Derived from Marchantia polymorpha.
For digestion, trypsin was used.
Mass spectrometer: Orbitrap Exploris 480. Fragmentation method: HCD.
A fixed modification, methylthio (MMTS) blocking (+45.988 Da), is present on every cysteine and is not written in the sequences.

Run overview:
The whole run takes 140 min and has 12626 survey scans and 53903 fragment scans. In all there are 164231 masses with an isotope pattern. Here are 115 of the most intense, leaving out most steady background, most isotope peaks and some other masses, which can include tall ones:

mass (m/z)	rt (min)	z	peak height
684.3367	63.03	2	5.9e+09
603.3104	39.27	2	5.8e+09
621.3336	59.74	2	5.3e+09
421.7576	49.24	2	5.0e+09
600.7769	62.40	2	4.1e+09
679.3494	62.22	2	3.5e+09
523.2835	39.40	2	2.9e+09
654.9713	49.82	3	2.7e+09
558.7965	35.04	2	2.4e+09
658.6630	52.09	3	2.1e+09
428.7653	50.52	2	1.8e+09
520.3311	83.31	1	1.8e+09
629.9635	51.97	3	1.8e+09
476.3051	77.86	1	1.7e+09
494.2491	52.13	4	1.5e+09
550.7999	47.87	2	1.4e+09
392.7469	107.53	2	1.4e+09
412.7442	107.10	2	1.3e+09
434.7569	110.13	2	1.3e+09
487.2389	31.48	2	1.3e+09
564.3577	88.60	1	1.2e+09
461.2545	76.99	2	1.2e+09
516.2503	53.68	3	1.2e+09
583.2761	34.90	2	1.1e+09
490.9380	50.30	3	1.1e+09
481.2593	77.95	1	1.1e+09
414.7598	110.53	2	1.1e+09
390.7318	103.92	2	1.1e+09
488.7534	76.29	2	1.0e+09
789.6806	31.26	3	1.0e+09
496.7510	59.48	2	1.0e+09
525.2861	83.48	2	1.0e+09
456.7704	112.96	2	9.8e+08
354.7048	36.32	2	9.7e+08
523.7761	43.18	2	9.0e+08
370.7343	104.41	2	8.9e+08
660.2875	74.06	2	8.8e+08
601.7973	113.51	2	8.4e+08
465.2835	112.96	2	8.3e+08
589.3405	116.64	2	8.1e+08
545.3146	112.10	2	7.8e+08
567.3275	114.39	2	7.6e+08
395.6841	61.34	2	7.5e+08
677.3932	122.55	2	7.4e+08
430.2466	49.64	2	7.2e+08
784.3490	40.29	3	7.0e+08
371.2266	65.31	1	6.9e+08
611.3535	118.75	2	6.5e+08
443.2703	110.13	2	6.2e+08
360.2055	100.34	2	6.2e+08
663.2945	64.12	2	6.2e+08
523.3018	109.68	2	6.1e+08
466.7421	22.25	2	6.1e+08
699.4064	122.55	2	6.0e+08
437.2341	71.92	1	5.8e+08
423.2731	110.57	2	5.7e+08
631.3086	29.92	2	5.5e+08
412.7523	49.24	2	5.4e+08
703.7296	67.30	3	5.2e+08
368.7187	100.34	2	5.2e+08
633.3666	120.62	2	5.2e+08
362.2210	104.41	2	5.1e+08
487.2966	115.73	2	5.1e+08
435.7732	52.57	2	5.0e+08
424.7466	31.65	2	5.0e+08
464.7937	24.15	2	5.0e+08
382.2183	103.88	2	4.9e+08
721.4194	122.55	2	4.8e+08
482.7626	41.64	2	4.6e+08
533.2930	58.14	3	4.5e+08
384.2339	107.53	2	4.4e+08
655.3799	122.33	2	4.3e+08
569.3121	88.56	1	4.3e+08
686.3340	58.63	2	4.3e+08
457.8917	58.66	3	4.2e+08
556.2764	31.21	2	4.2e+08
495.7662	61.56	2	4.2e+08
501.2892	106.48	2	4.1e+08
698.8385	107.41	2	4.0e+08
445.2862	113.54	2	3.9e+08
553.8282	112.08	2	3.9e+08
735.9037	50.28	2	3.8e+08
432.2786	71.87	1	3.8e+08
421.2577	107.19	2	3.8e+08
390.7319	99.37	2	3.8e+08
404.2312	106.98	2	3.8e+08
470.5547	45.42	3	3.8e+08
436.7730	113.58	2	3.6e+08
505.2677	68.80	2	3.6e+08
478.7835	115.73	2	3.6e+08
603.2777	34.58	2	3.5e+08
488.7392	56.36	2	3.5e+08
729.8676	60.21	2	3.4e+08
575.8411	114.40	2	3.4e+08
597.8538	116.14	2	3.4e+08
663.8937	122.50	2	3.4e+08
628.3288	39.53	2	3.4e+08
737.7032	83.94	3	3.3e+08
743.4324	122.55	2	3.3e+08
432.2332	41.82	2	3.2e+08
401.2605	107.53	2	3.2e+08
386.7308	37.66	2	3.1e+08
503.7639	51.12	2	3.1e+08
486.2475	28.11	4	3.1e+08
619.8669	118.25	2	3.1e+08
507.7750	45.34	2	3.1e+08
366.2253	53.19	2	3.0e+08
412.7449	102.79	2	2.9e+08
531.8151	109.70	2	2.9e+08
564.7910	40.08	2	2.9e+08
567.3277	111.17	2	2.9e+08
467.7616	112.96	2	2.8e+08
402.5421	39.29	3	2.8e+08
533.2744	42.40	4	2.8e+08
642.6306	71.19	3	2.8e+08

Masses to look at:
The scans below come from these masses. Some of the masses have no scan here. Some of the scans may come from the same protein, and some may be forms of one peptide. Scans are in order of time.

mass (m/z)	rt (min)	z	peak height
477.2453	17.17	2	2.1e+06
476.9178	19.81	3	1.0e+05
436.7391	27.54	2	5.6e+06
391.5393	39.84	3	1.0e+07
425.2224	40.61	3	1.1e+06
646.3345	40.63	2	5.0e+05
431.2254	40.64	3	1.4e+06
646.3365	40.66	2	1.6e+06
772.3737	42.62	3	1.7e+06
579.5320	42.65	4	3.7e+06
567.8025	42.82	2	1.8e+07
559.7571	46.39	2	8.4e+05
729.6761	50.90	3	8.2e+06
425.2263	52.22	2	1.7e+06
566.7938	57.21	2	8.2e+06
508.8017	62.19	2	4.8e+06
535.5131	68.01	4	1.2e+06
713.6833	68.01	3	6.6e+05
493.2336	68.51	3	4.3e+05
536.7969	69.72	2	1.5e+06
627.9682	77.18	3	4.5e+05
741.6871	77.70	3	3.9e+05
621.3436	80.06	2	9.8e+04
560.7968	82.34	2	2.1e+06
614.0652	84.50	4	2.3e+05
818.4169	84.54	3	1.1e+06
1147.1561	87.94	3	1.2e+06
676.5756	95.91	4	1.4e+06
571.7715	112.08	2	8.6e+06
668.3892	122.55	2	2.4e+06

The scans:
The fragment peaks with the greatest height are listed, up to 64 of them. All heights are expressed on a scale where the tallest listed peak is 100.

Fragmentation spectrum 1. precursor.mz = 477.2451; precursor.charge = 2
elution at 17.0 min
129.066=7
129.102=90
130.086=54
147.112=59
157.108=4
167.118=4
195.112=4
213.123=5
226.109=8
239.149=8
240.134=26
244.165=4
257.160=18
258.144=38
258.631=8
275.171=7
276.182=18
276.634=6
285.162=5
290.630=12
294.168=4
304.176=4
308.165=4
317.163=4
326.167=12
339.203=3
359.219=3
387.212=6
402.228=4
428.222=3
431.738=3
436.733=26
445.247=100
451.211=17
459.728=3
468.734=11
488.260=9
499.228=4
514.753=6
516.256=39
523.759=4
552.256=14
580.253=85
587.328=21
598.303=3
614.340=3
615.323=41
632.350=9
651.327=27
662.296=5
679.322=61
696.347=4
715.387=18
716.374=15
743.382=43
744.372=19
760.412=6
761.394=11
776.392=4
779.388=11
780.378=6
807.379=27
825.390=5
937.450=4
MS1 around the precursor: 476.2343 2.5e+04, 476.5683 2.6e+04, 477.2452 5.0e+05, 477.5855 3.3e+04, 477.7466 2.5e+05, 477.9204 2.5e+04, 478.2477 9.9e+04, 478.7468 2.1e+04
Annotation: y1 +K 147.112; y2 +Q 275.171; b2 +RF 304.176; b3 +M[+15.9949] 451.211; b4 +E 580.253; b4++ 290.630; b5 +V 679.322; b6 +Q 807.379; y1-H2O 129.102; y1-NH3 130.086; y2-H2O 257.160; y2-NH3 258.144; b3-CH4SO 387.212; b4-CH4SO 516.256; b5-CH4SO 615.323; b5-NH3 662.296; b6-CH4SO 743.382; a2 276.182; a4 552.256; a5 651.327; a6 779.388; precursor-CH4SO++ 445.247; precursor-NH3++ 468.734
Candidate: RFM[+15.9949]EVQK - 0.99
Source protein: Ribosomal protein (Mp_1g07500, A0AAF6AMK8)

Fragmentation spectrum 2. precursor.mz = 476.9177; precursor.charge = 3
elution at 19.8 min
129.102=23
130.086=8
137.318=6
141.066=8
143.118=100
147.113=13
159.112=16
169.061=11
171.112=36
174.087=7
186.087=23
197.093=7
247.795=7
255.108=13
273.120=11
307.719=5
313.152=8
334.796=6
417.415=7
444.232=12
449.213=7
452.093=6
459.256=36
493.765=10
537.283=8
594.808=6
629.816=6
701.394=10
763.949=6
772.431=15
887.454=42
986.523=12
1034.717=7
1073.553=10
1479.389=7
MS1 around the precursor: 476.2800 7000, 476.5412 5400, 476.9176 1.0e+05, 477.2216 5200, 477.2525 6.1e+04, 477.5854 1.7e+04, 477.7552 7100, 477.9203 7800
Annotation: y1 +K 147.113; y5 459.256; y7 +NK 701.394; y8 +A 772.431; y9 +D 887.454; y9++ 444.232; y10 +V 986.523; y10++ 493.765; y11 +S 1073.553; y11++ 537.283; y13++ +AN 629.816; b2 +AV 171.112; y1-H2O 129.102; y1-NH3 130.086; a2 143.118; int. AN 186.087; int. ANS-H2O 255.108; int. ANS 273.120; int. PSGA 313.152
Candidate: AVANSVDANKPSGAK - 0.99
Source protein: Ribosomal protein (Mp_1g07500, A0AAF6AMK8)

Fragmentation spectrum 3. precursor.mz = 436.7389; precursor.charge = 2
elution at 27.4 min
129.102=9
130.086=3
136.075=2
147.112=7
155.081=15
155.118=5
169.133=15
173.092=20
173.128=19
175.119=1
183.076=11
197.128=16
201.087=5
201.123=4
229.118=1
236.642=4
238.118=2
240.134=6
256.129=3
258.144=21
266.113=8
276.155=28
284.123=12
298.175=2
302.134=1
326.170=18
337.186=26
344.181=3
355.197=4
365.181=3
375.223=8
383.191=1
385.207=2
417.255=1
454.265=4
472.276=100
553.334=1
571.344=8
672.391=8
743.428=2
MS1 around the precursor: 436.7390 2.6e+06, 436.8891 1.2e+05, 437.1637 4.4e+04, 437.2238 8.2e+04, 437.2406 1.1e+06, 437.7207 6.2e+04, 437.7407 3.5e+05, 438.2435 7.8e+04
Annotation: y1 +K 147.112; y2 +E 276.155; y3 +V 375.223; y4 +P 472.276; y4++ 236.642; y5 +V 571.344; y6 +T 672.391; y7 +A 743.428; b2 +EA 201.087; b3 +T 302.134; y1-H2O 129.102; y1-NH3 130.086; y2-H2O 258.144; y4-H2O 454.265; y5-H2O 553.334; b2-H2O 183.076; b3-H2O 284.123; b4-H2O 383.191; a2 173.092; int. VP-CO 169.133; int. TV-CO 173.128; int. VP 197.128; int. TV 201.123; int. VE 229.118; int. TVP 298.175; int. PVE 326.170
Candidate: EATVPVEK - 0.99
Source protein: Histidine kinase/HSP90-like ATPase domain-containing protein (AXG93_1217s1120, A0A176VSW0)

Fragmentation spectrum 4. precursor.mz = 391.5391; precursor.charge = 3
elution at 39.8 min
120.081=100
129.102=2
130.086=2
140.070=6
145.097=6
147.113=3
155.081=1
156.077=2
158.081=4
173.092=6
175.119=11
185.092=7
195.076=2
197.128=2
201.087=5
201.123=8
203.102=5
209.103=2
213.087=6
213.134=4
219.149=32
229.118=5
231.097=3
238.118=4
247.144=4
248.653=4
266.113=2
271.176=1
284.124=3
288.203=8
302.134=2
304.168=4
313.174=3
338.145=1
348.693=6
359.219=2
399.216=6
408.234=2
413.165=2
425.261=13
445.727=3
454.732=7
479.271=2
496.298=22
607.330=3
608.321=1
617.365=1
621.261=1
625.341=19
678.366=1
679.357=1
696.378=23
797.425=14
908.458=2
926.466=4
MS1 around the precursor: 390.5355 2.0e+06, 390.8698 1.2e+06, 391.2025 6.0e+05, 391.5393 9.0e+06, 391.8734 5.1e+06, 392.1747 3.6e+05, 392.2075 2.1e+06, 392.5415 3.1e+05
Annotation: y1 +R 175.119; y2 +I 288.203; y3 +H 425.261; y3++ 213.134; y4 +A 496.298; y4++ 248.653; y5 +E 625.341; y5++ 313.174; y6 +A 696.378; y6++ 348.693; y7 +T 797.425; y7++ 399.216; y8 +E 926.466; b2 +FV 247.144; y2-NH3 271.176; y3-NH3 408.234; y4-NH3 479.271; y5-H2O 607.330; y5-H2O++ 304.168; y6-H2O 678.366; y6-NH3 679.357; y8-H2O 908.458; y8-H2O++ 454.732; a2 219.149; int. TA-CO 145.097; int. TA-H2O 155.081; int. TA 173.092; int. AE 201.087; int. VE-CO 201.123; int. ET-CO 203.102; int. AH 209.103; int. ET-H2O 213.087; int. VE 229.118; int. ET 231.097; int. ETA-H2O 284.124; int. ETA 302.134; int. EAH 338.145; imm(F) 120.081
Candidate: FVETAEAHIR - 0.99
Source protein: Ribosomal protein (Mp_1g07500, A0AAF6AMK8)

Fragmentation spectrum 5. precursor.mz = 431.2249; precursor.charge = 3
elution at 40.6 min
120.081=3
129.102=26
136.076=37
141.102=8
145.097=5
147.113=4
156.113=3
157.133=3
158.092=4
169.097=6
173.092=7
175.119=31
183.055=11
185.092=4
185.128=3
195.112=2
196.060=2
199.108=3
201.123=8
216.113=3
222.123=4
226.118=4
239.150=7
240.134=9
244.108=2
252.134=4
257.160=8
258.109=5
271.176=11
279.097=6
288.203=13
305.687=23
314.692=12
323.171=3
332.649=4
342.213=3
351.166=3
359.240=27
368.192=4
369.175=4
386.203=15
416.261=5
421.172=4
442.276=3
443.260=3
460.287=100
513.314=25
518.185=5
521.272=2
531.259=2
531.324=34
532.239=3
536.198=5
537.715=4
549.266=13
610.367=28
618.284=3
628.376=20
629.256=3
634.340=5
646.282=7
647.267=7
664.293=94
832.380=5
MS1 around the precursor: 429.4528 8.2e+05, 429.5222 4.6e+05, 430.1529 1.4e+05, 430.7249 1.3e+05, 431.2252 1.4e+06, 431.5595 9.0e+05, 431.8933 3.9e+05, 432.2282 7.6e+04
Annotation: y1 +R 175.119; y2 +I 288.203; y3 +A 359.240; y4 +T 460.287; y5 +A 531.324; y6 +P 628.376; y6++ 314.692; b2 +KQ 257.160; b3 +E 386.203; b4 +Y 549.266; b5 +D 664.293; b5++ 332.649; b7 +PA 832.380; y1-NH3 158.092; y2-NH3 271.176; y3-NH3 342.213; y4-H2O 442.276; y4-NH3 443.260; y5-H2O 513.314; y6-H2O 610.367; y6-H2O++ 305.687; b2-H2O 239.150; b2-NH3 240.134; b2-H2O++ 120.081; b3-H2O 368.192; b3-NH3 369.175; b3-NH3++ 185.092; b4-H2O 531.259; b4-NH3 532.239; b5-H2O 646.282; b5-NH3 647.267; a4 521.272; int. PA-CO 141.102; int. AT-CO 145.097; int. AI-CO 157.133; int. PA 169.097; int. AT 173.092; int. AI 185.128; int. QE 258.109; int. YD 279.097; int. QEY 421.172; int. QEYD 536.198; imm(Y) 136.076
Candidate: KQEYDPATAIR - 0.99
Source protein: Ribosomal protein (Mp_1g07500, A0AAF6AMK8)

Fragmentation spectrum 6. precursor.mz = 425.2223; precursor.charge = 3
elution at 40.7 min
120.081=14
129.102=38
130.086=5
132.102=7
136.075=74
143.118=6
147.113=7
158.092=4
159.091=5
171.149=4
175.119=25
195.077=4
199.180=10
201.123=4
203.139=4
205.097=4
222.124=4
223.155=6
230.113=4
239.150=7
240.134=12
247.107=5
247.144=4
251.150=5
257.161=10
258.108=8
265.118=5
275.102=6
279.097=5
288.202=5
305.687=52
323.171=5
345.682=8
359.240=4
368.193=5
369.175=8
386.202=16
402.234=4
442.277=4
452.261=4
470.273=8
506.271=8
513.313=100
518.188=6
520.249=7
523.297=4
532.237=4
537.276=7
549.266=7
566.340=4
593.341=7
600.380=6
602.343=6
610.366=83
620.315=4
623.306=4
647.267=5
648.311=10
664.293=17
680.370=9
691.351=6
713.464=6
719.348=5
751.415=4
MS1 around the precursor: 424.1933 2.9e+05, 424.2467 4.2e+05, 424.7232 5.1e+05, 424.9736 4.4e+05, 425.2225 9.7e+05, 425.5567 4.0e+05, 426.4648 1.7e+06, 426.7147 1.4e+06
Compared with scan 5, this peptide measures about 18.01 Da lighter. Recurring here: that scan's b2, b3, b4, b5, y1, y2 and y3. Shifted by that mass, divided by the ion's charge: that scan's y4 to 442.277, y5 to 513.313, y6 to 610.366, y6++ to 305.687.
Annotation: y1 +R 175.119; y2 +I 288.202; y3 +A 359.240; y4 +T[-18.0106] 442.277; y5 +A 513.313; y6 +P 610.366; y6++ 305.687; b2 +KQ 257.161; b3 +E 386.202; b4 +Y 549.266; b5 +D 664.293; y1-NH3 158.092; y6-NH3 593.341; b2-H2O 239.150; b2-NH3 240.134; b2-H2O++ 120.081; b3-H2O 368.193; b3-NH3 369.175; b4-NH3 532.237; b5-NH3 647.267; int. QE-CO 230.113; int. QE 258.108; int. YD 279.097; int. PAT[-18.0106]A 323.171; imm(Y) 136.075
Candidate: KQEYDPAT[-18.0106]AIR - 0.90
Source protein: Ribosomal protein (Mp_1g07500, A0AAF6AMK8)

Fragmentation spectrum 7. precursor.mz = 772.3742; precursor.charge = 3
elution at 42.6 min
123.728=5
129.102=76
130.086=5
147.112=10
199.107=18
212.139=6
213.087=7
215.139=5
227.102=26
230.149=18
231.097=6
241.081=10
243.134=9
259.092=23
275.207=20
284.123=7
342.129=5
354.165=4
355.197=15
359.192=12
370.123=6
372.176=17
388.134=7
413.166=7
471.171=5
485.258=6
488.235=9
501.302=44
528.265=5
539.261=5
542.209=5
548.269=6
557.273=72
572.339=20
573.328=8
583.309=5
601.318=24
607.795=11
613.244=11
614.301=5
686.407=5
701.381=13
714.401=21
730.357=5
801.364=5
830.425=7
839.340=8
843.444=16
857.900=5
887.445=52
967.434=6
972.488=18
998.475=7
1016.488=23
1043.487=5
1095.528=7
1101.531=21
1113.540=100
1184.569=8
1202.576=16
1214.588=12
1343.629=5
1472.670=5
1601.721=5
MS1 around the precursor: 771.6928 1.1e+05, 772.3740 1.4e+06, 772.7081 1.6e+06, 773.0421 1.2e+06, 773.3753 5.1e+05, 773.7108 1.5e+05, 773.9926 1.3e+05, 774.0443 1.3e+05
Annotation: y1 +K 147.112; y2 +K 275.207; y4 +PE 501.302; y5 +A 572.339; y6 +E 701.381; y7 +E 830.425; y8 +G 887.445; y9 +E 1016.488; y10 +P 1113.540; y10++ 557.273; y11 +T 1214.588; y11++ 607.795; y12 +E 1343.629; y13 +E 1472.670; y14 +E 1601.721; y14++ 801.364; y15++ +I 857.900; y18++ +EEI 1043.487; b2 +TK 230.149; b3 +E 359.192; b4 +E 488.235; b5 +I 601.318; b6 +I 714.401; b7 +E 843.444; b8 +E 972.488; b9 +E 1101.531; b10 +T 1202.576; y1-H2O 129.102; y1-NH3 130.086; y9-H2O 998.475; y10-H2O 1095.528; y10-H2O++ 548.269; b2-H2O 212.139; b5-H2O 583.309; b10-H2O 1184.569; a6 686.407; int. TP 199.107; int. ET-H2O 213.087; int. EI-CO 215.139; int. PE 227.102; int. ET 231.097; int. EE-H2O 241.081; int. EI 243.134; int. EE 259.092; int. PEG 284.123; int. EEI-H2O 354.165; int. PEK 355.197; int. EEE-H2O 370.123; int. EEI 372.176; int. EEE 388.134; int. PEGE 413.166; int. EEII 485.258; int. PEGEE 542.209; int. PEGEEA 613.244
Candidate: TKEEIIEEETPEGEEAPEKK - 0.99
Source protein: Histidine kinase/HSP90-like ATPase domain-containing protein (AXG93_1217s1120, A0A176VSW0)

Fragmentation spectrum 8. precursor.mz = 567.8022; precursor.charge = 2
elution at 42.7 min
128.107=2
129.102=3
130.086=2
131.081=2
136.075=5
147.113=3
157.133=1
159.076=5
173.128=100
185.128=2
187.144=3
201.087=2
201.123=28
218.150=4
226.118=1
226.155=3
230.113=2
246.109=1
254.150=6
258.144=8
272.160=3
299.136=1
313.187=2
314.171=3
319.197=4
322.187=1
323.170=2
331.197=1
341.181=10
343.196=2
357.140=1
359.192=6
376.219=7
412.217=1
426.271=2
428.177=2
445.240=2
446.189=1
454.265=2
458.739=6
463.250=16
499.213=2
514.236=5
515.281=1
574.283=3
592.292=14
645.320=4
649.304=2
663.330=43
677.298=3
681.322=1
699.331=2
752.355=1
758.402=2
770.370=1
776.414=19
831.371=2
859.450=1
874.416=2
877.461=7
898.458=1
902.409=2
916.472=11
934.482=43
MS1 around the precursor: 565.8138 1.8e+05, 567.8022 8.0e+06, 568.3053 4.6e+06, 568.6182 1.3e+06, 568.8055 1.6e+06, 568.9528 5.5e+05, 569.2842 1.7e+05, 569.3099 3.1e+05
Annotation: y1 +K 147.113; y2 +A 218.150; y3 +T 319.197; y4 +G 376.219; y5 +S 463.250; y6 +E 592.292; y7 +A 663.330; y8 +I 776.414; y9 +T 877.461; y10 +G 934.482; b2 +SL 201.123; b3 +G 258.144; b4 +T 359.192; y1-H2O 129.102; y1-NH3 130.086; y5-H2O 445.240; y6-H2O 574.283; y7-H2O 645.320; y8-H2O 758.402; y9-H2O 859.450; y10-H2O 916.472; y10-H2O++ 458.739; y11-H2O++ 515.281; b4-H2O 341.181; b5-H2O 454.265; a2 173.128; a4 331.197; int. GT-CO 131.081; int. IA-CO 157.133; int. GT 159.076; int. IA 185.128; int. AE 201.087; int. GTA 230.113; int. SGT 246.109; int. LGT-H2O 254.150; int. LGT 272.160; int. IAE 314.171; int. GTIA 343.196
Candidate: SLGTIAESGTAK - 0.99
Source protein: Histidine kinase/HSP90-like ATPase domain-containing protein (AXG93_1217s1120, A0A176VSW0)

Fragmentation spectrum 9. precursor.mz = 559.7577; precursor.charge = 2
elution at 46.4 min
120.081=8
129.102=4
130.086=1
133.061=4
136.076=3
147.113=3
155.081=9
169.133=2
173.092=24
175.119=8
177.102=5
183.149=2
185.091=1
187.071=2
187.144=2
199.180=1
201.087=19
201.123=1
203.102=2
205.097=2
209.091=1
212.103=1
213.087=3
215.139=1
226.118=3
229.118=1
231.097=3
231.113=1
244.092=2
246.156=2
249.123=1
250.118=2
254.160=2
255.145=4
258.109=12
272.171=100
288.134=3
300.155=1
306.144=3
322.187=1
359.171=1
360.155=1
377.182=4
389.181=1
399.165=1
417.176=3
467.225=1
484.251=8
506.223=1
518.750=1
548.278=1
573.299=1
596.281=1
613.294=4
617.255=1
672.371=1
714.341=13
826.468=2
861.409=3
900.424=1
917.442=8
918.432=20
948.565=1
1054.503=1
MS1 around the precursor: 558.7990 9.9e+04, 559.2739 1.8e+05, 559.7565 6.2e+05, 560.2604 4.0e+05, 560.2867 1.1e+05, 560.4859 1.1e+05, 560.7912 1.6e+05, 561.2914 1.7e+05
Annotation: y1 +R 175.119; y2 +P 272.171; y4 +PD 484.251; y5 +E 613.294; y6 +T 714.341; y7 +F 861.409; y8 +G 918.432; b2 +AE 201.087; b3 +G 258.109; b5 +FT 506.223; y2-H2O 254.160; y2-NH3 255.145; y4-NH3 467.225; y8-H2O 900.424; b6-H2O 617.255; a2 173.092; int. GF-CO 177.102; int. PD-CO 185.091; int. EG 187.071; int. TE-CO 203.102; int. GF 205.097; int. PD 213.087; int. TE 231.097; int. FT-H2O 231.113; int. FT 249.123; int. GFT-H2O 288.134; int. GFT 306.144; imm(F) 120.081
Candidate: AEGFTEPDPR - 0.99
Source protein: ACT domain-containing protein (AXG93_3491s1010, A0A176VPN1)

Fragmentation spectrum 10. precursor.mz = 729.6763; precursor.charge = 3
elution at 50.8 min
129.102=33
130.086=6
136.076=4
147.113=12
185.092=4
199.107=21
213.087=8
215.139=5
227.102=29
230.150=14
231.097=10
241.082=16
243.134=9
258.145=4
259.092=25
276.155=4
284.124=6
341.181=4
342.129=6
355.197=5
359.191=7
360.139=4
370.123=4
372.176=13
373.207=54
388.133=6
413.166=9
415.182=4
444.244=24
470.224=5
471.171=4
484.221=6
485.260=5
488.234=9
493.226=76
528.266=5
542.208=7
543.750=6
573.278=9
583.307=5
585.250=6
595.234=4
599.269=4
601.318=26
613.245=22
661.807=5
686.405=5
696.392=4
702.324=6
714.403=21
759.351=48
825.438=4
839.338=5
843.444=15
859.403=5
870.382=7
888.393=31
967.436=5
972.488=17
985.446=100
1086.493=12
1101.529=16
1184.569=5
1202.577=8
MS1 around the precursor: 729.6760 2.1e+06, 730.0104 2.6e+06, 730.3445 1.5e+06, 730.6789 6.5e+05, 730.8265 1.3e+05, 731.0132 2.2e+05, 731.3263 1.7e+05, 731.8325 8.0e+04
Against scan 7, the neutral mass is about 128.09 Da lighter. The peaks in common include scan 7's b4, b5, b6, b7, b8, b9, b10 and y1. Shifted by that mass: scan 7's y4 to 373.207 (y3 here), y5 to 444.244 (y4 here), y7 to 702.324 (y6 here), y8 to 759.351 (y7 here), y9 to 888.393 (y8 here).
Annotation: y1 +K 147.113; y2 +E 276.155; y3 +P 373.207; y4 +A 444.244; y6 +EE 702.324; y7 +G 759.351; y8 +E 888.393; y9 +P 985.446; y9++ 493.226; y10 +T 1086.493; y10++ 543.750; b2 +TK 230.150; b3 +E 359.191; b4 +E 488.234; b5 +I 601.318; b6 +I 714.403; b7 +E 843.444; b8 +E 972.488; b9 +E 1101.529; b10 +T 1202.577; y1-H2O 129.102; y1-NH3 130.086; y2-H2O 258.145; y3-H2O 355.197; y8-H2O 870.382; y9-H2O 967.436; y9-H2O++ 484.221; y11-H2O++ 599.269; b3-H2O 341.181; b4-H2O 470.224; b5-H2O 583.307; b6-H2O 696.392; b7-H2O 825.438; b10-H2O 1184.569; a6 686.405; int. TP 199.107; int. ET-H2O 213.087; int. EI-CO 215.139; int. PE 227.102; int. ET 231.097; int. EE-H2O 241.082; int. EI 243.134; int. EE 259.092; int. PEG 284.124; int. EET-H2O 342.129; int. EET 360.139; int. EEE-H2O 370.123; int. EEI 372.176; int. EEE 388.133; int. PEGE 413.166; int. EEII 485.260; int. PEGEE 542.208; int. PEGEEA 613.245
Candidate: TKEEIIEEETPEGEEAPEK - 0.99
Source protein: Histidine kinase/HSP90-like ATPase domain-containing protein (AXG93_1217s1120, A0A176VSW0)

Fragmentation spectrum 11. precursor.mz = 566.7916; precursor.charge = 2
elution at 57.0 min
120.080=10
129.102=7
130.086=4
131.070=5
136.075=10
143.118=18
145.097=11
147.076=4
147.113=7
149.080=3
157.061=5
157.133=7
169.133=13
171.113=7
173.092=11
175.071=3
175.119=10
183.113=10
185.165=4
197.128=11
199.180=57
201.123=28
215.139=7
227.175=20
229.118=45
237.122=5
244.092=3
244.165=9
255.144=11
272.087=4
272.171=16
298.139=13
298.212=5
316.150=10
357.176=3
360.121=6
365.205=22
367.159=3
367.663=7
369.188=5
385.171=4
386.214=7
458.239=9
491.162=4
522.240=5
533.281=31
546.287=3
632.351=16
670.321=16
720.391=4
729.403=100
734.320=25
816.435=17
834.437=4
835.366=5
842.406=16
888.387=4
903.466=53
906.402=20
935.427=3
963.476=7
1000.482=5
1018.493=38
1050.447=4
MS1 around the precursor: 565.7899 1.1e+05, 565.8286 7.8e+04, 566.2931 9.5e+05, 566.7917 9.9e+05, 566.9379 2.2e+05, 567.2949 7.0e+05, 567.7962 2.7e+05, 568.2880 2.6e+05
Annotation: y1 +R 175.119; y2 +P 272.171; y3 +N 386.214; y4 +F 533.281; y5 +V 632.351; y6 +P 729.403; y6++ 365.205; y7 +S 816.435; y8 +S 903.466; y9 +D 1018.493; b2 +ID 229.118; b3 +S 316.150; y2-NH3 255.144; y3-NH3 369.188; y9-H2O 1000.482; b3-H2O 298.139; b4-H2O 385.171; b8-H2O 842.406; a2 201.123; int. SS-CO 147.076; int. SS-H2O 157.061; int. PV-CO 169.133; int. SS 175.071; int. PV 197.128; int. PVFN 458.239; imm(F) 120.080
Candidate: IDSSPVFNPR at M+1 - 0.90
Source protein: COR domain-containing protein (Mp_1g27080, A0AAF6AUR5)
Looks chimeric with: LIATPDM[+15.9949]MPK, 2+, precursor 566.79. Ions: y1 147.113; b2 227.175; y2 244.165; b3 298.212; y4 522.240; y6 734.320; y7 835.366; y8 906.402

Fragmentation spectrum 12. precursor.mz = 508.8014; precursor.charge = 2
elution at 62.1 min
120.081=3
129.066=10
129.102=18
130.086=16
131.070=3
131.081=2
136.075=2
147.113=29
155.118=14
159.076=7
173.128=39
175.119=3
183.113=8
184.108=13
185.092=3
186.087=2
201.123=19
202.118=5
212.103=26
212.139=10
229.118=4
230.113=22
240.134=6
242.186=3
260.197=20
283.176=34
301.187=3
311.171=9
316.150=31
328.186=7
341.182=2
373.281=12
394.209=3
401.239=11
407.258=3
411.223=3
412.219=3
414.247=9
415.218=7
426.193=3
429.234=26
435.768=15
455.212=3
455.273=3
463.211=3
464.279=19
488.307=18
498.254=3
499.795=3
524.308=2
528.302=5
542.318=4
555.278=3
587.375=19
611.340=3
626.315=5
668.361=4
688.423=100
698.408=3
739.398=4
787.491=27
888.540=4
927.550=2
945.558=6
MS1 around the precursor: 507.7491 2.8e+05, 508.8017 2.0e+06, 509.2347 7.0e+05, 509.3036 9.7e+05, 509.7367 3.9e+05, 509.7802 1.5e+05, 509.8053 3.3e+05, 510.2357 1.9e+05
Annotation: y1 +K 147.113; y2 +I 260.197; y3 +I 373.281; y4 +D 488.307; y5 +V 587.375; y6 +T 688.423; y7 +V 787.491; y8 +T 888.540; y9 +G 945.558; b2 +AG 129.066; b3 +T 230.113; y1-H2O 129.102; y1-NH3 130.086; y2-H2O 242.186; y8-H2O++ 435.768; y9-H2O 927.550; y9-H2O++ 464.279; b3-H2O 212.103; b4-H2O 311.171; b5-H2O 412.219; b7-H2O 626.315; b8-H2O 739.398; a3 202.118; precursor-H2O++ 499.795; int. GT-CO 131.081; int. GT 159.076; int. TV-CO 173.128; int. TV-H2O 183.113; int. TV 201.123; int. DI 229.118; int. TVD 316.150; int. VDI 328.186; int. TVTV 401.239; int. VTVD 415.218; int. TVDI 429.234
Candidate: AGTVTVDIIK - 0.99
Source protein: Ribosomal protein (Mp_1g07500, A0AAF6AMK8)

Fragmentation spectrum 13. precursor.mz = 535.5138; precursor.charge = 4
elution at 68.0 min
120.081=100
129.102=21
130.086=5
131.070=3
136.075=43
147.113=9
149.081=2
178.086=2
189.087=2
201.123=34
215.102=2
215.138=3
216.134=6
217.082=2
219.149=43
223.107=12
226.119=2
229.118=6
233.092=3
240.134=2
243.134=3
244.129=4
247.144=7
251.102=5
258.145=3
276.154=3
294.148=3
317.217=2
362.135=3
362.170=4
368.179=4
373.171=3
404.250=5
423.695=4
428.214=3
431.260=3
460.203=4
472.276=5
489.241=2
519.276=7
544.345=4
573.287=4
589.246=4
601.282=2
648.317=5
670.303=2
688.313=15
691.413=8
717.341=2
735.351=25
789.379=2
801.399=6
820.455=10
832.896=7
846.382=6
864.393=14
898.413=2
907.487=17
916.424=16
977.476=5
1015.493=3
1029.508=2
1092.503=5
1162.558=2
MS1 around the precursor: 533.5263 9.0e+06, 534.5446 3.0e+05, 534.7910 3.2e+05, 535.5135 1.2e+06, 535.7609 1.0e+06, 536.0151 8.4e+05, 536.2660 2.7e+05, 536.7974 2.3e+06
Annotation: y1 +K 147.113; y2 +E 276.154; y3 +K 404.250; y4 +D 519.276; y5 +E 648.317; y6 +S 735.351; y6++ 368.179; y7 +E 864.393; y8 +L 977.476; y8++ 489.241; y9 +D 1092.503; y13++ 789.379; y14++ +S 832.896; b2 +FV 247.144; b3 +D 362.170; b10 1162.558; y1-H2O 129.102; y1-NH3 130.086; y2-H2O 258.145; y6-H2O 717.341; y7-H2O 846.382; y7-H2O++ 423.695; a2 219.149; int. ES-CO 189.087; int. IS 201.123; int. VD 215.102; int. LE-CO 215.138; int. SK 216.134; int. ES 217.082; int. DI 229.118; int. LE 243.134; int. DK 244.129; int. KED 373.171; int. SKED 460.203; imm(F) 120.081
Candidate: FVDISKEDLDLESEDKEK - 0.99
Source protein: Histidine kinase/HSP90-like ATPase domain-containing protein (AXG93_1217s1120, A0A176VSW0)
Looks chimeric with: YSEFLNAVK, 2+, precursor 535.78. Ions: b2 251.102; y3 317.217; y4 431.260; y5 544.345; y6 691.413; y7 820.455; y8 907.487

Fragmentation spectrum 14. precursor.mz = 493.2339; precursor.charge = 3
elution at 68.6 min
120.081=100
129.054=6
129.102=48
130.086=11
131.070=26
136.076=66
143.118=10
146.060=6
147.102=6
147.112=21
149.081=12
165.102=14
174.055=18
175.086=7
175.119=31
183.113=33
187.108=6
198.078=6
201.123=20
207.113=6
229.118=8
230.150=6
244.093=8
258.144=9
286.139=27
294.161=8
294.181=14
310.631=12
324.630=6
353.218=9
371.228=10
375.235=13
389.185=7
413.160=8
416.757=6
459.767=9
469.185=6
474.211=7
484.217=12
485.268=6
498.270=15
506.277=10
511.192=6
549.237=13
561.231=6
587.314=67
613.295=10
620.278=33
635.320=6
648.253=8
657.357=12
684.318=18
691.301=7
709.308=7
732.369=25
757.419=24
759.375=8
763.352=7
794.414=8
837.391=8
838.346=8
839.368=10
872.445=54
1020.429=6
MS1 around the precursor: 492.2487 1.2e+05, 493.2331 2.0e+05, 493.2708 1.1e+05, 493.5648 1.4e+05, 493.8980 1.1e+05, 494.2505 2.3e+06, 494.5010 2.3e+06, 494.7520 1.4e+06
Annotation: y1 +K 147.112; y2 +F 294.181; y4 +GF 498.270; y5 +N[+0.9840] 613.295; y8 +EDY 1020.429; b2 +EV 229.118; y1-H2O 129.102; y1-NH3 130.086; b6-H2O 684.318; a2 201.123; imm(F) 120.081; imm(Y) 136.076
Candidate: EVTKEDYN[+0.9840]GFFK - 0.90
Source protein: Histidine kinase/HSP90-like ATPase domain-containing protein (AXG93_1217s1120, A0A176VSW0)

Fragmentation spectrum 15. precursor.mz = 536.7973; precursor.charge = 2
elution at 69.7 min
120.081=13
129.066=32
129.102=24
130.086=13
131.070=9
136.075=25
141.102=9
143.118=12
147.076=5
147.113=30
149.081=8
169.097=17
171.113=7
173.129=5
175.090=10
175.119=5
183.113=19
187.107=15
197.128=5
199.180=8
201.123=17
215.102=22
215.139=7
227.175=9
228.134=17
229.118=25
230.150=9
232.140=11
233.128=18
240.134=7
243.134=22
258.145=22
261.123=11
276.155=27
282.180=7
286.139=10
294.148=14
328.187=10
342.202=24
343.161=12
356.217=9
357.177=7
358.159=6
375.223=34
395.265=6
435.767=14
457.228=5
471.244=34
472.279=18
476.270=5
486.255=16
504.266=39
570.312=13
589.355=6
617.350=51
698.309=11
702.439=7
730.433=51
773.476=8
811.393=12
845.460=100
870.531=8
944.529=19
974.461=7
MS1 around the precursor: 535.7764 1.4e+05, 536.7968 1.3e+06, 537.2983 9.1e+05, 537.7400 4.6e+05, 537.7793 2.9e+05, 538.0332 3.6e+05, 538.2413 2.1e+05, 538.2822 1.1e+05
Annotation: y1 +K 147.113; y2 +E 276.155; y3 +V 375.223; y4 +E 504.266; y5 +I 617.350; y6 +L 730.433; y7 +D 845.460; y8 +V 944.529; b2 +GA 129.066; b3 +V 228.134; b4 +D 343.161; y1-H2O 129.102; y1-NH3 130.086; y2-H2O 258.145; y4-H2O 486.255; int. AV-CO 143.118; int. AV 171.113; int. VD-CO 187.107; int. LI-CO 199.180; int. DL-CO 201.123; int. VD 215.102; int. IE-CO 215.139; int. LI 227.175; int. DL 229.118; int. IE 243.134; int. AVD 286.139; int. VDL 328.187; int. DLI 342.202; int. LIE 356.217; int. EVE 358.159; int. DLIE 471.244
Candidate: GAVDLIEVEK - 0.99
Source protein: ACT domain-containing protein (AXG93_3491s1010, A0A176VPN1)

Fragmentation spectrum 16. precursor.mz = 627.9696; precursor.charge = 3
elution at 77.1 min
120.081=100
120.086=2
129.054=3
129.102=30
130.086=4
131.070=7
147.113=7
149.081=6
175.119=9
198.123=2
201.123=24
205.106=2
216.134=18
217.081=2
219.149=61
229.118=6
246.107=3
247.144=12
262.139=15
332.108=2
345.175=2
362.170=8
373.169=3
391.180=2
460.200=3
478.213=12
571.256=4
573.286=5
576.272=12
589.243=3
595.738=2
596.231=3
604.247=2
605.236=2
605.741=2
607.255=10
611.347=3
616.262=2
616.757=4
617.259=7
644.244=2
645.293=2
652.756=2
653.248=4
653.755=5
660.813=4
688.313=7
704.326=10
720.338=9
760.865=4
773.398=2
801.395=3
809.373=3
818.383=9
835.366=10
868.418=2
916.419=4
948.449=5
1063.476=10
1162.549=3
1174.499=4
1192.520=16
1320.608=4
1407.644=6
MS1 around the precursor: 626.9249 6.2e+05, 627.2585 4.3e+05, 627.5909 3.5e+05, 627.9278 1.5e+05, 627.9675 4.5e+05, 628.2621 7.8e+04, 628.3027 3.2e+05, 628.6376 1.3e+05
Compared with scan 13, the neutral mass is about 257.14 Da lighter. The peaks in common include scan 13's b2, b3, b10 and y1. Moved by the same mass: that scan's y4 to 262.139 (y2 here), y5 to 391.180 (y3 here), y6 to 478.213 (y4 here), y7 to 607.255 (y5 here), y8 to 720.338 (y6 here).
Annotation: y1 +K 147.113; y2 +D 262.139; y3 +E 391.180; y4 +S 478.213; y5 +E 607.255; y6 +L 720.338; y7 +D 835.366; y8 +L 948.449; y9 +D 1063.476; y10 +E 1192.520; y11 +K 1320.608; y11++ 660.813; y12 +S 1407.644; y12++ 704.326; y13++ +I 760.865; y14++ +D 818.383; b2 +FV 247.144; b3 +D 362.170; b10 1162.549; y1-H2O 129.102; y1-NH3 130.086; y3-H2O 373.169; y4-H2O 460.200; y5-H2O 589.243; y10-H2O 1174.499; y14-H2O++ 809.373; a2 219.149; int. SK-H2O 198.123; int. IS 201.123; int. SK 216.134; int. ES 217.081; int. DI 229.118; int. SED 332.108; int. SKE 345.175; imm(F) 120.081
Candidate: FVDISKEDLDLESEDK - 0.99
Source protein: Histidine kinase/HSP90-like ATPase domain-containing protein (AXG93_1217s1120, A0A176VSW0)

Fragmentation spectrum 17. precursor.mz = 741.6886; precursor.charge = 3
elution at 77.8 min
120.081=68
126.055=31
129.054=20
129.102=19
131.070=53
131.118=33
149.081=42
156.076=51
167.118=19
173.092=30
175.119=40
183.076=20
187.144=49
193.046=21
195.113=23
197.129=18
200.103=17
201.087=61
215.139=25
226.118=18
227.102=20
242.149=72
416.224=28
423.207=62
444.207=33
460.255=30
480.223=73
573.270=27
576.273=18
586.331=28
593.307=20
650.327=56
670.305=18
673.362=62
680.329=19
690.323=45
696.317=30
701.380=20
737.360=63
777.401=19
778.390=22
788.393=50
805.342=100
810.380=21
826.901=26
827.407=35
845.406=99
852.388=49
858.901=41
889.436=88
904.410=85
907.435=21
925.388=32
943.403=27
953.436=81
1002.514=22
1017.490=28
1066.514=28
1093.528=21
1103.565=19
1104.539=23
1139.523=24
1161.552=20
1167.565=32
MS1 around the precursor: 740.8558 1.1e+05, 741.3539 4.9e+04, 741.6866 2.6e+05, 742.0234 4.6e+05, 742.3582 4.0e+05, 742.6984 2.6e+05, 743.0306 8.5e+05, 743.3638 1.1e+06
Annotation: y1 +R 175.119; y4 +GM[+15.9949]T 480.223; y5 +I 593.307; y6 +G 650.327; y7 +S 737.360; y8 +D 852.388; y9 +T 953.436; y10 +I 1066.514; y11 +T 1167.565; b2 +IQ 242.149; b4 +SD 444.207; b6 +PE 670.305; b9 +N[+0.9840]GT 943.403; y4-CH4SO 416.224; y6-CH4SO 586.331; y7-CH4SO 673.362; y8-CH4SO 788.393; y9-CH4SO 889.436; y10-CH4SO 1002.514; y11-CH4SO 1103.565; b9-H2O 925.388; b11-H2O 1139.523
Candidate: IQSDPEN[+0.9840]GTITITDSGIGM[+15.9949]TR - 0.80
Source protein: Histidine kinase/HSP90-like ATPase domain-containing protein (AXG93_1217s1120, A0A176VSW0), if the peptide is right

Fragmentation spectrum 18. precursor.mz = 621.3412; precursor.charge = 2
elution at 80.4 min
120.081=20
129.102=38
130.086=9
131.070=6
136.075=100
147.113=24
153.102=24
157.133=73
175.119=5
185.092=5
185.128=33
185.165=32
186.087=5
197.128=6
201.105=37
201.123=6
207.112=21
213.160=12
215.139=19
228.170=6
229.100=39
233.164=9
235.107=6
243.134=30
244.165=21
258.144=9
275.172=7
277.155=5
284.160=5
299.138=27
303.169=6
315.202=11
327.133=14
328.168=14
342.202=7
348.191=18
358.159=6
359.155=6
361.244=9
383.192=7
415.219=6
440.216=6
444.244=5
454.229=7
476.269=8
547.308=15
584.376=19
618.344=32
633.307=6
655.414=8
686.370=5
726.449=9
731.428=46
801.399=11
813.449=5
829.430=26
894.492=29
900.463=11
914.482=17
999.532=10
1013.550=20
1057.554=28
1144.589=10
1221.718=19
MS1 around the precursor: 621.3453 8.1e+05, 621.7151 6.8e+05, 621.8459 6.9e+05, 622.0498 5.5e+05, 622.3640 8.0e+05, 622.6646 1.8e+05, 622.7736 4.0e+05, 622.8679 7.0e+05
Annotation: y1 +K 147.113; y3 +TI 361.244; y4 +D 476.269; y5 +A 547.308; y6 +A 618.344; y7 +L 731.428; y8 +Y 894.492; y9 +Y 1057.554; b2 +AI 185.128; b3 +Y 348.191; y1-H2O 129.102; y1-NH3 130.086; a2 157.133; int. AADT 359.155; int. IYY 440.216; imm(Y) 136.075
Candidate: AIYYLAADTIK - 0.99
Source protein: Histidine kinase/HSP90-like ATPase domain-containing protein (AXG93_1217s1120, A0A176VSW0)

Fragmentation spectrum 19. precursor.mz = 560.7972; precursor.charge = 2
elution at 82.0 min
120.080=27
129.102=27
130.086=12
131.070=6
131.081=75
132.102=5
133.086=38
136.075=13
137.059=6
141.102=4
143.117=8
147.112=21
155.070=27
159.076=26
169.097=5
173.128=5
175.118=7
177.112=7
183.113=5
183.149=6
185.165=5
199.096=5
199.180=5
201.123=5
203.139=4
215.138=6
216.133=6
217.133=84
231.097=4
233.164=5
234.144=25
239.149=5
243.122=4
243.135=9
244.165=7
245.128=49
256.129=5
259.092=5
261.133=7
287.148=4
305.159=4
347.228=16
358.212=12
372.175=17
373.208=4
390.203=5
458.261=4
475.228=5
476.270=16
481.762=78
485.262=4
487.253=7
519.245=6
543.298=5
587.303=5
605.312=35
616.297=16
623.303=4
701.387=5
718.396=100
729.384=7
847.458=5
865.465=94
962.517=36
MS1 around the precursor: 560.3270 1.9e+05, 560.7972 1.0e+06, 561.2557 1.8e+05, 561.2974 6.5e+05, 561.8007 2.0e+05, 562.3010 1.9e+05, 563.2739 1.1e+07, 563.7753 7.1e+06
Annotation: y1 +K 147.112; y2 +S 234.144; y3 +L 347.228; y4 +E 476.270; y5 +E 605.312; y6 +L 718.396; y7 +F 865.465; y8 +P 962.517; y8++ 481.762; b2 +SA 159.076; b3 +P 256.129; y1-H2O 129.102; y1-NH3 130.086; y2-H2O 216.133; y4-H2O 458.261; y5-H2O 587.303; y7-H2O 847.458; a2 131.081; int. AP-CO 141.102; int. AP 169.097; int. LS-CO 173.128; int. LS-H2O 183.113; int. LS 201.123; int. LE-CO 215.138; int. PF-CO 217.133; int. EE-CO 231.097; int. LE 243.135; int. PF 245.128; int. EE 259.092; int. PFL 358.212; int. LEE 372.175; int. FLE 390.203; int. LEEL 485.262; int. PFLE 487.253; int. FLEE 519.245; int. PFLEE 616.297; int. PFLEEL 729.384; imm(F) 120.080
Candidate: SAPFLEELSK - 0.99
Source protein: Histidine kinase/HSP90-like ATPase domain-containing protein (AXG93_1217s1120, A0A176VSW0)

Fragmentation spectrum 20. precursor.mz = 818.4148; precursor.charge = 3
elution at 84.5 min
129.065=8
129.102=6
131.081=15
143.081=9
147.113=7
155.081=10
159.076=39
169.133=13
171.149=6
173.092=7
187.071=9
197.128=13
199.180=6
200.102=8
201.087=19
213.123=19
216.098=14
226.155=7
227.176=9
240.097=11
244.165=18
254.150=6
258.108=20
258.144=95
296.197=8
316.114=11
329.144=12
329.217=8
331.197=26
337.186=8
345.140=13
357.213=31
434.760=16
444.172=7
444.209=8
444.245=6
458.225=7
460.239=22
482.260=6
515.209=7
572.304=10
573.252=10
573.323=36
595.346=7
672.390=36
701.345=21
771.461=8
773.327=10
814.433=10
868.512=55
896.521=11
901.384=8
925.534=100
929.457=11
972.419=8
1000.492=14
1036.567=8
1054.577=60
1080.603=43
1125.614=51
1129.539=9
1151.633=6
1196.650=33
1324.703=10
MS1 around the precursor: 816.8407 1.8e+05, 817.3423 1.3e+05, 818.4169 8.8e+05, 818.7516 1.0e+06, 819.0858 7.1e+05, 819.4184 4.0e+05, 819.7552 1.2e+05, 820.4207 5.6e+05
Annotation: y1 +K 147.113; y2 +P 244.165; y3 +S 331.197; y4 +E 460.239; y5 +I 573.323; y6 +V 672.390; y7 +V 771.461; y8 +P 868.512; y8++ 434.760; y9 +G 925.534; y10 +E 1054.577; y11 +A 1125.614; y12 +A 1196.650; y13 +Q 1324.703; b2 +SA 159.076; b3 +V 258.144; b4 +V 357.213; b5 +S 444.245; b6 +Q 572.304; b7 +E 701.345; b8 +I 814.433; b9 +D 929.457; b10 +A 1000.492; b11 +E 1129.539; y1-H2O 129.102; y2-H2O 226.155; y10-H2O 1036.567; a2 131.081; a4 329.217; int. AA 143.081; int. GP 155.081; int. PV-CO 169.133; int. AE-CO 173.092; int. DA 187.071; int. PV 197.128; int. QA 200.102; int. AE 201.087; int. SQ 216.098; int. QE-H2O 240.097; int. GPV 254.150; int. QE 258.108; int. PVV 296.197; int. DAE 316.114; int. AEQ 329.144; int. SQE 345.140; int. DAEQ 444.172; int. VSQE 444.209; int. SQEI 458.225
Candidate: SAVVSQEIDAEQAAEGPVVIESPK - 0.99
Source protein: Ribosomal protein (Mp_1g07500, A0AAF6AMK8)

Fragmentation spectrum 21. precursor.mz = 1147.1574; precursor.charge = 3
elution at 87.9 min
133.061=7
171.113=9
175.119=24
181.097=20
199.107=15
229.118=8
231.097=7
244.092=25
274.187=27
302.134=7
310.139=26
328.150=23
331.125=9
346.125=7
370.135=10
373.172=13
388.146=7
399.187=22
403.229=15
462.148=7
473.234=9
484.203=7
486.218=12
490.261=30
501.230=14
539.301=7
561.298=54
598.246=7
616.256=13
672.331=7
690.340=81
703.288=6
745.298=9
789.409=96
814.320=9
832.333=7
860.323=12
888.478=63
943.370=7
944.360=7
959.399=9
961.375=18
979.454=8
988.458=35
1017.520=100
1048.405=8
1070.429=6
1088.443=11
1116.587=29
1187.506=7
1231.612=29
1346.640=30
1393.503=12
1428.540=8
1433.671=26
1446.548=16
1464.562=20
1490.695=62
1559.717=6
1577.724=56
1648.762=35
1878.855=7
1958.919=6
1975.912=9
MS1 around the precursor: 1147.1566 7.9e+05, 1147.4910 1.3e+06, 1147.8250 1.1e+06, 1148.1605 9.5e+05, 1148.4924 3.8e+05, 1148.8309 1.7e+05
Annotation: y1 +R 175.119; y2 +V 274.187; y3 +E 403.229; y4 +S 490.261; y5 +A 561.298; y6 +E 690.340; y7 +V 789.409; y8 +V 888.478; y9 +E 1017.520; y10 +V 1116.587; y11 +D 1231.612; y12 +D 1346.640; y13 +S 1433.671; y14 +G 1490.695; y15 +S 1577.724; y16 +A 1648.762; y18 +TE 1878.855; y19 +P 1975.912; y19++ 988.458; b2 +DQ 244.092; b3 +S 331.125; b4 +G 388.146; b5 +L 501.230; b6 +D 616.256; b7 +S 703.288; b8 +E 832.333; b9 +E 961.375; b10 +S 1048.405; b14 1464.562; y4-NH3 473.234; y6-H2O 672.331; y15-H2O 1559.717; y19-H2O++ 979.454; b4-H2O 370.135; b5-NH3 484.203; b6-H2O 598.246; b8-H2O 814.320; b9-H2O 943.370; b14-H2O 1446.548; int. GL 171.113; int. PT-H2O 181.097; int. PT 199.107; int. LD 229.118; int. TE 231.097; int. TEA 302.134; int. PTE-H2O 310.139; int. PTE 328.150; int. SEE 346.125; int. SGLD 373.172; int. APTE 399.187; int. PTEAS 486.218
Candidate: DQSGLDSEESTEDAPTEASGSDDVEVVEASEVR - 0.99
Source protein: Histidine kinase/HSP90-like ATPase domain-containing protein (AXG93_1217s1120, A0A176VSW0)

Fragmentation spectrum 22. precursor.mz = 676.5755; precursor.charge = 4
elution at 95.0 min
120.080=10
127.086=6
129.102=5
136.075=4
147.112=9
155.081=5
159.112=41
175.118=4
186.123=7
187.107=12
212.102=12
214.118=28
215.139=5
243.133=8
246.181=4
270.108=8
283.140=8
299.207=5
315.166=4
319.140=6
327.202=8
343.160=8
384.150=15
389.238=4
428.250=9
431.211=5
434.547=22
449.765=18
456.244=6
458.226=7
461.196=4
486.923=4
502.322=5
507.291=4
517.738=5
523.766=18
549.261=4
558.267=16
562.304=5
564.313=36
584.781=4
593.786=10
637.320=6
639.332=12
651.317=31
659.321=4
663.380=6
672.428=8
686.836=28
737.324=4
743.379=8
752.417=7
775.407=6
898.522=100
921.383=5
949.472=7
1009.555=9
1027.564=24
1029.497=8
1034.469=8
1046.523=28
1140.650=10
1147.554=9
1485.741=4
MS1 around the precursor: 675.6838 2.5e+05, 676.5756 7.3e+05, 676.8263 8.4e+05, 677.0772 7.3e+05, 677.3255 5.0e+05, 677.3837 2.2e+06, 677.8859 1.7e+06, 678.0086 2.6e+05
Annotation: none
Candidate: none found
A peptide near this m/z would explain some peaks: GGVLEPEGLIEIK, 2+, precursor 677.38. Ions: y1 147.112; b3 214.118; b4 327.202; y3 389.238; b5 456.244; y4 502.322; y6 672.428; y8 898.522; y9 1027.564; y10 1140.650

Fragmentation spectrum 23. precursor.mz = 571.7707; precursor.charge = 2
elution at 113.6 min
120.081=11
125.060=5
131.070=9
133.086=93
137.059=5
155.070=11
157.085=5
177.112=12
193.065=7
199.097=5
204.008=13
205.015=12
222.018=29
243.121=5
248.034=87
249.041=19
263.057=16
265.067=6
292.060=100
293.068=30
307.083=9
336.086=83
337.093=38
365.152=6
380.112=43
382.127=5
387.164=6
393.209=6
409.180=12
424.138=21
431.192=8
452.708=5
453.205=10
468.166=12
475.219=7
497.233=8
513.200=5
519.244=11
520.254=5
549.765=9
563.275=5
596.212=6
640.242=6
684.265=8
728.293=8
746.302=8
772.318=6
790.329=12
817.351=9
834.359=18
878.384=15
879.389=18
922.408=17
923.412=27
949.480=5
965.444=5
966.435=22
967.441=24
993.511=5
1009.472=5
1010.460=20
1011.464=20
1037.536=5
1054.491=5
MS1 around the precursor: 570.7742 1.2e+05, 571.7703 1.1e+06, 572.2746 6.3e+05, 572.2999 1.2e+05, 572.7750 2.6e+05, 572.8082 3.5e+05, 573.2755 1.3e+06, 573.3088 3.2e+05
Annotation: none
Candidate: not identified

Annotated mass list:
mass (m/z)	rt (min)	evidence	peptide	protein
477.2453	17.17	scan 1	RFM[+15.9949]EVQK	Ribosomal protein (A0AAF6AMK8)
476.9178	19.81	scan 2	AVANSVDANKPSGAK	Ribosomal protein (A0AAF6AMK8)
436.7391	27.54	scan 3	EATVPVEK	Histidine kinase/HSP90-like ATPase domain-containing protein (A0A176VSW0)
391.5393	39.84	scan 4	FVETAEAHIR	Ribosomal protein (A0AAF6AMK8)
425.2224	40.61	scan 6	KQEYDPAT[-18.0106]AIR	Ribosomal protein (A0AAF6AMK8)
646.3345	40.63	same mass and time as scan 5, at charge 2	KQEYDPATAIR	Ribosomal protein (A0AAF6AMK8)
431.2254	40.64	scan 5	KQEYDPATAIR	Ribosomal protein (A0AAF6AMK8)
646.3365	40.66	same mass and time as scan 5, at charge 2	KQEYDPATAIR	Ribosomal protein (A0AAF6AMK8)
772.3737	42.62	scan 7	TKEEIIEEETPEGEEAPEKK	Histidine kinase/HSP90-like ATPase domain-containing protein (A0A176VSW0)
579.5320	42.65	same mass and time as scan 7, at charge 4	TKEEIIEEETPEGEEAPEKK	Histidine kinase/HSP90-like ATPase domain-containing protein (A0A176VSW0)
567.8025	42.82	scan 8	SLGTIAESGTAK	Histidine kinase/HSP90-like ATPase domain-containing protein (A0A176VSW0)
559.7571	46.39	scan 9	AEGFTEPDPR	ACT domain-containing protein (A0A176VPN1)
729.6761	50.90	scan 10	TKEEIIEEETPEGEEAPEK	Histidine kinase/HSP90-like ATPase domain-containing protein (A0A176VSW0)
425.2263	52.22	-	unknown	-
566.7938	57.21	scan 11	IDSSPVFNPR at M+1	COR domain-containing protein (A0AAF6AUR5)
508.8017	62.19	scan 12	AGTVTVDIIK	Ribosomal protein (A0AAF6AMK8)
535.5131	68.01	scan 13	FVDISKEDLDLESEDKEK	Histidine kinase/HSP90-like ATPase domain-containing protein (A0A176VSW0)
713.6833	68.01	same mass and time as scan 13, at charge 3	FVDISKEDLDLESEDKEK	Histidine kinase/HSP90-like ATPase domain-containing protein (A0A176VSW0)
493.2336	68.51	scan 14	EVTKEDYN[+0.9840]GFFK	Histidine kinase/HSP90-like ATPase domain-containing protein (A0A176VSW0)
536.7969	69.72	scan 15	GAVDLIEVEK	ACT domain-containing protein (A0A176VPN1)
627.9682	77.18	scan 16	FVDISKEDLDLESEDK	Histidine kinase/HSP90-like ATPase domain-containing protein (A0A176VSW0)
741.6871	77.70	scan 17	IQSDPEN[+0.9840]GTITITDSGIGM[+15.9949]TR (uncertain)	Histidine kinase/HSP90-like ATPase domain-containing protein (A0A176VSW0), if the peptide is right
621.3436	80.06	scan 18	AIYYLAADTIK	Histidine kinase/HSP90-like ATPase domain-containing protein (A0A176VSW0)
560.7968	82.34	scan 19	SAPFLEELSK	Histidine kinase/HSP90-like ATPase domain-containing protein (A0A176VSW0)
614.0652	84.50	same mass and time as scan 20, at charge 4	SAVVSQEIDAEQAAEGPVVIESPK	Ribosomal protein (A0AAF6AMK8)
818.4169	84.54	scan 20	SAVVSQEIDAEQAAEGPVVIESPK	Ribosomal protein (A0AAF6AMK8)
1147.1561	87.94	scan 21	DQSGLDSEESTEDAPTEASGSDDVEVVEASEVR	Histidine kinase/HSP90-like ATPase domain-containing protein (A0A176VSW0)
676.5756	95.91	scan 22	unknown	-
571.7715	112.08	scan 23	unknown	-
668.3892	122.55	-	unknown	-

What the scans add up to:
- Scans 1, 2, 4, 5, 6, 12 and 20: 6 peptides of Ribosomal protein (Mp_1g07500, A0AAF6AMK8). These scans cover residues 57-80, 95-101, 106-116, 126-135, 230-239 and 279-293 of its 325 residues.
- Scans 3, 7, 8, 10, 13, 14, 16, 18, 19 and 21: 10 peptides of Histidine kinase/HSP90-like ATPase domain-containing protein (AXG93_1217s1120, A0A176VSW0). These scans cover residues 125-132, 219-230, 350-369, 396-407, 587-597, 601-610, 638-655 and 796-828 of its 1444 residues. Scan 17 may belong here too.
- Scans 9 and 15: 2 peptides of ACT domain-containing protein (AXG93_3491s1010, A0A176VPN1). These scans cover residues 776-785 and 871-880 of its 937 residues.